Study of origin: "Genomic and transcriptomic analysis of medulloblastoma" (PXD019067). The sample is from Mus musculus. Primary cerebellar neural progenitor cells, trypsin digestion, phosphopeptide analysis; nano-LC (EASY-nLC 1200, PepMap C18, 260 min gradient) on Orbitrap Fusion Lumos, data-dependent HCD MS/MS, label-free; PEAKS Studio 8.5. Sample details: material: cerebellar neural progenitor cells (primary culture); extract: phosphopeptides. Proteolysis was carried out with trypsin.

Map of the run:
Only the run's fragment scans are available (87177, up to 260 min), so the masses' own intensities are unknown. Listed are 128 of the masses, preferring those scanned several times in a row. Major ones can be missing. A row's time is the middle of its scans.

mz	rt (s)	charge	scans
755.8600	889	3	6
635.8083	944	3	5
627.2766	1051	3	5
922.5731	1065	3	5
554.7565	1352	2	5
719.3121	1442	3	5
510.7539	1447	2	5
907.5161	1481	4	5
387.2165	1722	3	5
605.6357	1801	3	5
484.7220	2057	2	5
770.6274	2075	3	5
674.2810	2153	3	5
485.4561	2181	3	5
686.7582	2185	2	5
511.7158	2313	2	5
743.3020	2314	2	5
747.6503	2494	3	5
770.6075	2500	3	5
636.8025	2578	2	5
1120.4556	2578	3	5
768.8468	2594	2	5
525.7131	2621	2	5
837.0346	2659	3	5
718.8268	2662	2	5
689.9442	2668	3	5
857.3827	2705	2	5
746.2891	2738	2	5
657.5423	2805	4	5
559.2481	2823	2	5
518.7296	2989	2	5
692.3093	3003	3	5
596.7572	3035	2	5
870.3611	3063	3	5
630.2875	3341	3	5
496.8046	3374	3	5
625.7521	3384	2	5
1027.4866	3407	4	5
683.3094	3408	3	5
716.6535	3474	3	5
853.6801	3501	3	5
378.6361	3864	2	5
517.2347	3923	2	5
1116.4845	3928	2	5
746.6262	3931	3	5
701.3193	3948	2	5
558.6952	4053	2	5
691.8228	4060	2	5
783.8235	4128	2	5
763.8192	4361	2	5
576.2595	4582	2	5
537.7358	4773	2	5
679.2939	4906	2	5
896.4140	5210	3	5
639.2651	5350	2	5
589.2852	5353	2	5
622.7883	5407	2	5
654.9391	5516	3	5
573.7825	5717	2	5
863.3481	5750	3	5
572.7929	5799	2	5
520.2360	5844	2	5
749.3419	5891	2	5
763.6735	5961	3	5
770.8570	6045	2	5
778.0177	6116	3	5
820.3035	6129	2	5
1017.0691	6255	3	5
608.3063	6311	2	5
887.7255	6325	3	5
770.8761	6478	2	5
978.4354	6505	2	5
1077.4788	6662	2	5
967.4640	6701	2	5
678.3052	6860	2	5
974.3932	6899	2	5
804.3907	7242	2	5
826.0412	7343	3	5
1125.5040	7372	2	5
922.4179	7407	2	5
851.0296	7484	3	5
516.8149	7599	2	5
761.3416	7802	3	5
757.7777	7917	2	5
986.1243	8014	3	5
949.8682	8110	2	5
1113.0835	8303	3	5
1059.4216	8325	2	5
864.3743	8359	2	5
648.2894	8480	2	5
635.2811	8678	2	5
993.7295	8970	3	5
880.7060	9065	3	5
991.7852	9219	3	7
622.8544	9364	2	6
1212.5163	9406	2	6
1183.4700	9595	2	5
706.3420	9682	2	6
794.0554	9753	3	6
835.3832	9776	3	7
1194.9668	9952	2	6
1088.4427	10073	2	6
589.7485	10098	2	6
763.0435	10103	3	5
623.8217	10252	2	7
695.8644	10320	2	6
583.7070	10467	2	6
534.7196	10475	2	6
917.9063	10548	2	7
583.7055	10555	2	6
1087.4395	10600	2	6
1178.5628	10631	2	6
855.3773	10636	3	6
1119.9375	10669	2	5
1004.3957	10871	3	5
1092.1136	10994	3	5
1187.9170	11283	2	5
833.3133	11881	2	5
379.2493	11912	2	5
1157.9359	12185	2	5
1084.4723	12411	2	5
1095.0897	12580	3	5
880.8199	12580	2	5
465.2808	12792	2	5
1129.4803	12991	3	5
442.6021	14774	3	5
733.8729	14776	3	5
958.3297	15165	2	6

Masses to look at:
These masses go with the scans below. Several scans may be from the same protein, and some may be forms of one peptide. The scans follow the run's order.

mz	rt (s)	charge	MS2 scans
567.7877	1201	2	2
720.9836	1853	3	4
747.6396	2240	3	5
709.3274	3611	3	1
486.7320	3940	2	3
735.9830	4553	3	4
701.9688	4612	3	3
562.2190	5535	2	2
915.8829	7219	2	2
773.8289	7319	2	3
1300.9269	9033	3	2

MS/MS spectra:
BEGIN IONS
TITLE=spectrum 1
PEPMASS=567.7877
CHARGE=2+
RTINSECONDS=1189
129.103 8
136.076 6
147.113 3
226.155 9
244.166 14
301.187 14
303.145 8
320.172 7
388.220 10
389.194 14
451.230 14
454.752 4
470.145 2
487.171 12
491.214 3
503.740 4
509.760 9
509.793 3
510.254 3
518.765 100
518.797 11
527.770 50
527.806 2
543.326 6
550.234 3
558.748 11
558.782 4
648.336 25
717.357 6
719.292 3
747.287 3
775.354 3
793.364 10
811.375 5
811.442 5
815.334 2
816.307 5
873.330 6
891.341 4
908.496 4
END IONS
Explained peaks: 543.326 -> y5 | 503.740 -> y10++ | 226.155 -> b2 | 811.442 -> y9-H3PO4 | 908.496 -> y10-H3PO4 | 454.752 -> y10-H3PO4++ | 388.220 -> b9-H3PO4++ | 518.797 -> precursor-H3PO4++ | 558.782 -> precursor-H2O++
Possible sequences:
1. KPGAAS[Phospho]PLASR - high, 90%

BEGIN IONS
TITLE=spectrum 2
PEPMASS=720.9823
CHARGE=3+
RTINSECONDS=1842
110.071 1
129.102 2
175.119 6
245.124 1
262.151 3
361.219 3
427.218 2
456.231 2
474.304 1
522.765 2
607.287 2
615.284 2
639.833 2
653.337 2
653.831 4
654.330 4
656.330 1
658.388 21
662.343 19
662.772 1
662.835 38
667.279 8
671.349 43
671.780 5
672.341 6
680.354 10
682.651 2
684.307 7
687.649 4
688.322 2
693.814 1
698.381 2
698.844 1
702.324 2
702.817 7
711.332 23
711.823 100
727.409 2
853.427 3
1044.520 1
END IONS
Explained peaks: 175.119 -> y1 | 262.151 -> y2 | 456.231 -> y4 | 853.427 -> y8 | 427.218 -> y8++ | 245.124 -> y2-NH3 | 688.322 -> precursor-H3PO4+++ | 110.071 -> imm(H)
Possible sequences:
1. DSLSTHTSPSQS[Phospho]PNSVHGSR - low, 40%
2. DSLSTHTS[Phospho]PSQSPNSVHGSR - very low, 20%
3. DSLS[Phospho]THTSPSQSPNSVHGSR - very low, 5%
4. DSLSTHTSPS[Phospho]QSPNSVHGSR - very low, 5%
Localization is not certain.

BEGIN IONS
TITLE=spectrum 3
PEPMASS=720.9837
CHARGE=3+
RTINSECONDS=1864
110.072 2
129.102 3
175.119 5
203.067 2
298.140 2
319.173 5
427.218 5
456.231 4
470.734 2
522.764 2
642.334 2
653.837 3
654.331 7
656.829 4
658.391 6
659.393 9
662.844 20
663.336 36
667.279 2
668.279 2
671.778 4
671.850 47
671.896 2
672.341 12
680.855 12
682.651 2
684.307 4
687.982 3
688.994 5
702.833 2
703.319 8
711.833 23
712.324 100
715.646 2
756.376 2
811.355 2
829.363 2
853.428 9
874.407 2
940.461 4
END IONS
Explained peaks: 175.119 -> y1 | 319.173 -> y3 | 456.231 -> y4 | 642.334 -> y6 | 756.376 -> y7 | 853.428 -> y8 | 427.218 -> y8++ | 940.461 -> y9 | 470.734 -> y9++ | 829.363 -> y15++ | 203.067 -> b2 | 711.833 -> y14-H3PO4++ | 874.407 -> y17-H3PO4++ | 298.140 -> b3-H2O | 811.355 -> b8-H3PO4 | 110.072 -> imm(H)
Possible sequences:
1. DSLSTHTS[Phospho]PSQSPNSVHGSR - moderate, 70%
2. DSLSTHTSPS[Phospho]QSPNSVHGSR - very low, 15%
3. DSLSTHT[Phospho]SPSQSPNSVHGSR - very low, 10%
Localization is not certain.

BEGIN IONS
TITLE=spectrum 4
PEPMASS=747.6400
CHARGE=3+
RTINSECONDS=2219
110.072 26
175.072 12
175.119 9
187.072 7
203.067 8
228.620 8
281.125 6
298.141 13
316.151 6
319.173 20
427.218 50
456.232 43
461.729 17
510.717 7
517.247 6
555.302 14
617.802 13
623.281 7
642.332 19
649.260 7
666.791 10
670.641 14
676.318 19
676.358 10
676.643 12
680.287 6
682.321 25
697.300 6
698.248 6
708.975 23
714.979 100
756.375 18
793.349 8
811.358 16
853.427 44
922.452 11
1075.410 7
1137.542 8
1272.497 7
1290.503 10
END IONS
Explained peaks: 175.119 -> y1 | 319.173 -> y3 | 456.232 -> y4 | 228.620 -> y4++ | 555.302 -> y5 | 642.332 -> y6 | 756.375 -> y7 | 853.427 -> y8 | 427.218 -> y8++ | 510.717 -> y9++ | 666.791 -> y12++ | 680.287 -> y18+++ | 203.067 -> b2 | 316.151 -> b3 | 922.452 -> y9-H3PO4 | 461.729 -> y9-H3PO4++ | 1137.542 -> y11-H3PO4 | 617.802 -> y12-H3PO4++ | 298.141 -> b3-H2O | 623.281 -> b6-H2O | 811.358 -> b8-H3PO4 | 1075.410 -> b10-H2O | 1290.503 -> b12-H3PO4 | 175.072 -> a2 | 714.979 -> precursor-H3PO4+++ | 110.072 -> imm(H)
Possible sequences:
1. DSLSTHTS[Phospho]PSQS[Phospho]PNSVHGSR - low, 60%
2. DSLS[Phospho]THTSPSQS[Phospho]PNSVHGSR - very low, 15%
3. DSLSTHT[Phospho]SPSQS[Phospho]PNSVHGSR - very low, 10%
4. DSLST[Phospho]HTSPSQS[Phospho]PNSVHGSR - very low, 10%
Localization is not certain.

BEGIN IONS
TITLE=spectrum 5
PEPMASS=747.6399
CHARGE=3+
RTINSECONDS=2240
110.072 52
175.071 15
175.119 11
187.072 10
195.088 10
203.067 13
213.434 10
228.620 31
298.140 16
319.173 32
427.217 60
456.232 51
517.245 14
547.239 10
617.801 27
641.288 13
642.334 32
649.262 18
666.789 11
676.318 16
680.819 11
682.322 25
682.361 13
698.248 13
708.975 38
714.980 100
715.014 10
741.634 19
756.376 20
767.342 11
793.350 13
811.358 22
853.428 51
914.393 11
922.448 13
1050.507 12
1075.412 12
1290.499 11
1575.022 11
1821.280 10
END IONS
Explained peaks: 175.119 -> y1 | 319.173 -> y3 | 456.232 -> y4 | 228.620 -> y4++ | 642.334 -> y6 | 756.376 -> y7 | 853.428 -> y8 | 427.217 -> y8++ | 666.789 -> y12++ | 203.067 -> b2 | 641.288 -> b6 | 922.448 -> y9-H3PO4 | 1050.507 -> y10-H3PO4 | 617.801 -> y12-H3PO4++ | 914.393 -> y17-H3PO4++ | 298.140 -> b3-H2O | 811.358 -> b8-H3PO4 | 1075.412 -> b10-H2O | 1290.499 -> b12-H3PO4 | 175.071 -> a2 | 714.980 -> precursor-H3PO4+++ | 741.634 -> precursor-H2O+++ | 195.088 -> int(HG) | 110.072 -> imm(H)
Possible sequences:
1. DSLSTHTS[Phospho]PSQS[Phospho]PNSVHGSR - moderate, 75%
2. DSLSTHT[Phospho]SPSQS[Phospho]PNSVHGSR - very low, 10%
Localization is not certain.

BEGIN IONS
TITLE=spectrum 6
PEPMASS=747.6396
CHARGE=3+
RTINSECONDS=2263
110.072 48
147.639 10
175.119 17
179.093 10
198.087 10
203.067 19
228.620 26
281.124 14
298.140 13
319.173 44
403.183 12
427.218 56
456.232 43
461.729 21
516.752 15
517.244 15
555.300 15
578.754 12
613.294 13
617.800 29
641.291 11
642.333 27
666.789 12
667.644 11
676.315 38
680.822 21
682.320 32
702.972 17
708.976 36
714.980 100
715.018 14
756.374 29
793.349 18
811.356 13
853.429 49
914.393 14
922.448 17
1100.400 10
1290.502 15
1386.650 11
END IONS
Explained peaks: 175.119 -> y1 | 319.173 -> y3 | 456.232 -> y4 | 228.620 -> y4++ | 555.300 -> y5 | 642.333 -> y6 | 756.374 -> y7 | 853.429 -> y8 | 427.218 -> y8++ | 666.789 -> y12++ | 203.067 -> b2 | 403.183 -> b4 | 641.291 -> b6 | 922.448 -> y9-H3PO4 | 461.729 -> y9-H3PO4++ | 617.800 -> y12-H3PO4++ | 914.393 -> y17-H3PO4++ | 298.140 -> b3-H2O | 811.356 -> b8-H3PO4 | 1290.502 -> b12-H3PO4 | 613.294 -> a6 | 714.980 -> precursor-H3PO4+++ | 110.072 -> imm(H)
Possible sequences:
1. DSLSTHTS[Phospho]PSQS[Phospho]PNSVHGSR - moderate, 80%
2. DSLSTHT[Phospho]SPSQS[Phospho]PNSVHGSR - very low, 15%
Localization is not certain.

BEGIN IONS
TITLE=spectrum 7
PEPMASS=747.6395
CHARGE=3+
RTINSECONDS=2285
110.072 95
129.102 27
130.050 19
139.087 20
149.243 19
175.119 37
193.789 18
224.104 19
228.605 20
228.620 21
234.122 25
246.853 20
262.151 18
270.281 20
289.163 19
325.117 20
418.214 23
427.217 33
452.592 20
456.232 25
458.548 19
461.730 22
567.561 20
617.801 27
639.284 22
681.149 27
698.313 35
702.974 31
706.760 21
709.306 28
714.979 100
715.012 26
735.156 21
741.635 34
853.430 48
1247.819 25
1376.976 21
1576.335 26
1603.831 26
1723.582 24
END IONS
Explained peaks: 175.119 -> y1 | 262.151 -> y2 | 456.232 -> y4 | 228.620 -> y4++ | 853.430 -> y8 | 427.217 -> y8++ | 418.214 -> y8-H2O++ | 461.730 -> y9-H3PO4++ | 617.801 -> y12-H3PO4++ | 714.979 -> precursor-H3PO4+++ | 741.635 -> precursor-H2O+++ | 110.072 -> imm(H)
Possible sequences:
1. DSLSTHTS[Phospho]PSQS[Phospho]PNSVHGSR - very low, 30%
2. DSLS[Phospho]THTSPSQS[Phospho]PNSVHGSR - very low, 25%
3. DS[Phospho]LSTHTSPSQS[Phospho]PNSVHGSR - very low, 15%
4. DSLST[Phospho]HTSPSQS[Phospho]PNSVHGSR - very low, 10%
Localization is not certain.

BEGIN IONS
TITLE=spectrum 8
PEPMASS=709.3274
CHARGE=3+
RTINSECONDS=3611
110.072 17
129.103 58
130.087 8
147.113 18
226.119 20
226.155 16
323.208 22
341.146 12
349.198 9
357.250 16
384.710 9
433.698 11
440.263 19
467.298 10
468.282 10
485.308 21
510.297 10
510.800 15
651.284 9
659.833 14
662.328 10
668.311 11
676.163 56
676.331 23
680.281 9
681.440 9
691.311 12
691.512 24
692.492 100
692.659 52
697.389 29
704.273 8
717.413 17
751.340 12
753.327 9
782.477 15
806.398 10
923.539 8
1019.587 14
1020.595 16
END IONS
Explained peaks: 147.113 -> y1 | 485.308 -> y4 | 782.477 -> y7 | 129.103 -> y1-H2O | 130.087 -> y1-NH3 | 467.298 -> y4-H2O | 468.282 -> y4-NH3
Possible sequences:
1. KRDSESESDET[Phospho]PTVPQLK - very low, 30%
2. KRDSESES[Phospho]DETPTVPQLK - very low, 10%
3. KRDS[Phospho]ESESDETPTVPQLK - very low, 10%
4. KRDSES[Phospho]ESDETPTVPQLK - very low, 10%
Localization is not certain.

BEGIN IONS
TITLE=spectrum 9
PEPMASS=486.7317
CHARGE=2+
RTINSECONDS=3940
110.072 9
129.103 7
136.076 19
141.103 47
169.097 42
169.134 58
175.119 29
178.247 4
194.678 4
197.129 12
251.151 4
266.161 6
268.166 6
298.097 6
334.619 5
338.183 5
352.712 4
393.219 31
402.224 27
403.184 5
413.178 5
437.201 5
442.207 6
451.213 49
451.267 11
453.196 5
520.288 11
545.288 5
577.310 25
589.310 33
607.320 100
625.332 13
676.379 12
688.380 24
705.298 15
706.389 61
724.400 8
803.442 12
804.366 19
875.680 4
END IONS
Explained peaks: 175.119 -> y1 | 338.183 -> y2 | 451.267 -> y3 | 705.298 -> y5 | 804.366 -> y6 | 451.213 -> y7++ | 169.097 -> b2 | 268.166 -> b3 | 520.288 -> y4-H3PO4 | 607.320 -> y5-H3PO4 | 706.389 -> y6-H3PO4 | 803.442 -> y7-H3PO4 | 402.224 -> y7-H3PO4++ | 442.207 -> y7-H2O++ | 141.103 -> a2 | 169.134 -> int(PV-CO) | 197.129 -> int(PV) | 136.076 -> imm(Y)
Possible sequences:
1. APVSS[Phospho]LYR - high, 90%
2. APVS[Phospho]SLYR - very low, 10%
Localization is not certain.

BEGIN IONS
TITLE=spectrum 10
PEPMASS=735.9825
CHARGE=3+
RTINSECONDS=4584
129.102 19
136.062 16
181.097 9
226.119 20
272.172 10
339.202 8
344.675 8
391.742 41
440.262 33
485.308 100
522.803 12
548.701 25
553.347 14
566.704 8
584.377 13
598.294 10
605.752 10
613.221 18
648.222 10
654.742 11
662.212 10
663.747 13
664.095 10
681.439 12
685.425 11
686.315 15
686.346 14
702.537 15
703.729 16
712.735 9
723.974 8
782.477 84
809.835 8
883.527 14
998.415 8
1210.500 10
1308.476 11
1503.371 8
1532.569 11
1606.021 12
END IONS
Explained peaks: 485.308 -> y4 | 584.377 -> y5 | 685.425 -> y6 | 782.477 -> y7 | 391.742 -> y7++ | 883.527 -> y8 | 662.212 -> b10++ | 712.735 -> b11++ | 129.102 -> y1-H2O | 598.294 -> b5-H3PO4 | 548.701 -> b9-H3PO4++ | 613.221 -> b10-H3PO4++ | 663.747 -> b11-H3PO4++ | 703.729 -> b11-H2O++ | 226.119 -> int(PQ) | 339.202 -> int(PQL)
Possible sequences:
1. KRDS[Phospho]ESES[Phospho]DETPTVPQLK - low, 40%
2. KRDS[Phospho]ES[Phospho]ESDETPTVPQLK - very low, 30%
3. KRDSES[Phospho]ES[Phospho]DETPTVPQLK - very low, 20%
Localization is not certain.

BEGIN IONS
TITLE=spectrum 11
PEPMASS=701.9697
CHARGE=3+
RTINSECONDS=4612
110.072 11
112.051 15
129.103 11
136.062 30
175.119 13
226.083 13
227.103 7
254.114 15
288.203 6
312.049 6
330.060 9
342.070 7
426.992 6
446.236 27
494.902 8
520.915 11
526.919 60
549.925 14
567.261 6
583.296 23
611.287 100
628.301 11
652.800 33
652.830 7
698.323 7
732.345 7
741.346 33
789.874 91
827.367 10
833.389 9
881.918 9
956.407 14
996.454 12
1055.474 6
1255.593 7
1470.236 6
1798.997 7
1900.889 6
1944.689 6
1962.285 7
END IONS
Explained peaks: 175.119 -> y1 | 446.236 -> y4 | 583.296 -> y5 | 698.323 -> y6 | 827.367 -> y7 | 956.407 -> y8 | 1055.474 -> y9 | 1255.593 -> y11 | 628.301 -> y11++ | 741.346 -> y13++ | 789.874 -> y14++ | 833.389 -> y15++ | 881.918 -> y16++ | 342.070 -> b3 | 732.345 -> y13-H2O++ | 227.103 -> int(PE) | 110.072 -> imm(H)
Possible sequences:
1. SSS[Phospho]PSPPESLVEEDHPSSR - low, 55%
2. S[Phospho]SSPSPPESLVEEDHPSSR - very low, 25%
3. SS[Phospho]SPSPPESLVEEDHPSSR - very low, 20%
Localization is not certain.

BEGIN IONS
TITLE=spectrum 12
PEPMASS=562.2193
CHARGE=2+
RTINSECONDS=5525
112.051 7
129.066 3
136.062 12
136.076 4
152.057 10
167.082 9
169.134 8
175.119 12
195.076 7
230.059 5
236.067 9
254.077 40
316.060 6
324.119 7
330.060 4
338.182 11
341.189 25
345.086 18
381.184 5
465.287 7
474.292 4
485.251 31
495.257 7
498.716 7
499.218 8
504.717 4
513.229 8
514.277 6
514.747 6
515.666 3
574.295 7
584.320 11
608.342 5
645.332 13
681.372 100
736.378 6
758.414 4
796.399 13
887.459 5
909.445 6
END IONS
Explained peaks: 175.119 -> y1 | 338.182 -> y2 | 485.251 -> y3 | 584.320 -> y4 | 681.372 -> y5 | 341.189 -> y5++ | 796.399 -> y6 | 230.059 -> b2-H3PO4 | 345.086 -> b3-H3PO4 | 513.229 -> precursor-H3PO4++ | 136.076 -> imm(Y)
Possible sequences:
1. S[Phospho]C[Carbamidomethyl]DPVFYR - very high, 99%

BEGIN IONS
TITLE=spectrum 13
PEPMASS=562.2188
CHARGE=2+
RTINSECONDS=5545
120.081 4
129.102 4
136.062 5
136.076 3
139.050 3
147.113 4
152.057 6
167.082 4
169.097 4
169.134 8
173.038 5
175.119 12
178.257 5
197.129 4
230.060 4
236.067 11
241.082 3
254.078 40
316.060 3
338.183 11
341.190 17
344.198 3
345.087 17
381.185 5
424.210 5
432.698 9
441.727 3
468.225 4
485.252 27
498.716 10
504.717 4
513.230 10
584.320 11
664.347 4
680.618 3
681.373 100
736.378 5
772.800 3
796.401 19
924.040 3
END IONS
Same precursor as scan 12 and at about the same time. Recurring here: that scan's y1, y2, y3, y4, y5, y5++ and y6.
Explained peaks: 175.119 -> y1 | 338.183 -> y2 | 485.252 -> y3 | 584.320 -> y4 | 681.373 -> y5 | 341.190 -> y5++ | 796.401 -> y6 | 468.225 -> y3-NH3 | 664.347 -> y5-NH3 | 230.060 -> b2-H3PO4 | 345.087 -> b3-H3PO4 | 513.230 -> precursor-H3PO4++ | 169.134 -> int(PV-CO) | 197.129 -> int(PV) | 344.198 -> int(PVF) | 120.081 -> imm(F) | 136.076 -> imm(Y)
Possible sequences:
1. S[Phospho]C[Carbamidomethyl]DPVFYR - very high, 99%

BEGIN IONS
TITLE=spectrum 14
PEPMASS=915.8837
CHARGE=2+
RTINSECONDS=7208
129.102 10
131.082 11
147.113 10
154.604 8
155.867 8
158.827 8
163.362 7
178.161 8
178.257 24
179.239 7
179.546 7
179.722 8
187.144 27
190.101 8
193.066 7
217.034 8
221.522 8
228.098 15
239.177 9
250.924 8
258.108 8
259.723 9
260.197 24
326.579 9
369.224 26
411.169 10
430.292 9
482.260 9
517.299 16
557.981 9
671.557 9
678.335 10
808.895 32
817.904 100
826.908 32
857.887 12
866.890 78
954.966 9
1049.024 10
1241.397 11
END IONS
Explained peaks: none
Possible sequences: unassigned

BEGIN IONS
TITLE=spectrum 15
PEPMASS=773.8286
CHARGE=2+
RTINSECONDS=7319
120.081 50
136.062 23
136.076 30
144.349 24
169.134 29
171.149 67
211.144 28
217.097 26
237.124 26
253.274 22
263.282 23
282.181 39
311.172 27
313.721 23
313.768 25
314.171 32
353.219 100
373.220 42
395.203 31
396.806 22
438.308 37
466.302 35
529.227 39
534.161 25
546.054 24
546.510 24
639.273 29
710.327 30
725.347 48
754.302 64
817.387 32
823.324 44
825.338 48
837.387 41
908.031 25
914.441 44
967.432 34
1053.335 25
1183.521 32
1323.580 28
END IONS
Explained peaks: none
Possible sequences: unidentified

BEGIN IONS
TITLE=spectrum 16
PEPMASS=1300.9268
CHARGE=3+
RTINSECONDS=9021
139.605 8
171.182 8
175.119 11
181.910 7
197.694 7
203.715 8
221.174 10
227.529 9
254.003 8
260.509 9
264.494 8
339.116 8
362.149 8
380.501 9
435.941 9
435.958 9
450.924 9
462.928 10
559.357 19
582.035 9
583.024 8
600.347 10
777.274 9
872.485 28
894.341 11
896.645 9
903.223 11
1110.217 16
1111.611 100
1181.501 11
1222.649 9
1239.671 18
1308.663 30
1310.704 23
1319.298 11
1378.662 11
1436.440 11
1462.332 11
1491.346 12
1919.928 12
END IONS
Explained peaks: 175.119 -> y1 | 559.357 -> y5 | 872.485 -> y8 | 1111.611 -> y11 | 1239.671 -> y12 | 1310.704 -> y13 | 1308.663 -> y26++ | 1222.649 -> y12-NH3
Possible sequences:
1. SC[Carbamidomethyl]GTS[Phospho]PPQDSSTPGPSSASHLC[Carbamidomethyl]QLAAQPAAPTDSIALR - very low, 30%
2. SC[Carbamidomethyl]GTSPPQDSST[Phospho]PGPSSASHLC[Carbamidomethyl]QLAAQPAAPTDSIALR - very low, 5%
3. S[Phospho]C[Carbamidomethyl]GTSPPQDSSTPGPSSASHLC[Carbamidomethyl]QLAAQPAAPTDSIALR - very low, 5%
4. SC[Carbamidomethyl]GTSPPQDS[Phospho]STPGPSSASHLC[Carbamidomethyl]QLAAQPAAPTDSIALR - very low, 5%
Localization is not certain.

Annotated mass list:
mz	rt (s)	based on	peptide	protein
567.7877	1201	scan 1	KPGAAS[Phospho]PLASR	Pcdhgc3
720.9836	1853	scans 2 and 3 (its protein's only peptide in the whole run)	DSLSTHTS[Phospho]PSQSPNSVHGSR (site uncertain)	Rbsn (rests on one peptide)
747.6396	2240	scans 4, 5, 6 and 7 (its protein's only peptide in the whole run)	DSLSTHTS[Phospho]PSQS[Phospho]PNSVHGSR (site uncertain)	Rbsn (rests on one peptide)
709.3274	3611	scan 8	KRDSESESDET[Phospho]PTVPQLK (only a guess)	Dkc1, if the peptide is right
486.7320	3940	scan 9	APVSS[Phospho]LYR (site uncertain)	Pcdhgc3
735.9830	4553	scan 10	KRDS[Phospho]ESES[Phospho]DETPTVPQLK (site uncertain)	Dkc1
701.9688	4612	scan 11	SSS[Phospho]PSPPESLVEEDHPSSR (site uncertain)	Tle2
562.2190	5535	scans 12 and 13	S[Phospho]C[Carbamidomethyl]DPVFYR	Pcdhgc3
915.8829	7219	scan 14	unknown	-
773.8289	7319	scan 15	unknown	-
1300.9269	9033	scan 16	SC[Carbamidomethyl]GTS[Phospho]PPQDSSTPGPSSASHLC[Carbamidomethyl]QLAAQPAAPTDSIALR (only a guess)	Tle2, if the peptide is right

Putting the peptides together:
- Scans 1, 9, 12 and 13: 3 peptides of Protocadherin gamma-C3 (Pcdhgc3, Q91XX1). These scans cover residues 729-736, 775-785 and 791-798 of its 934 residues.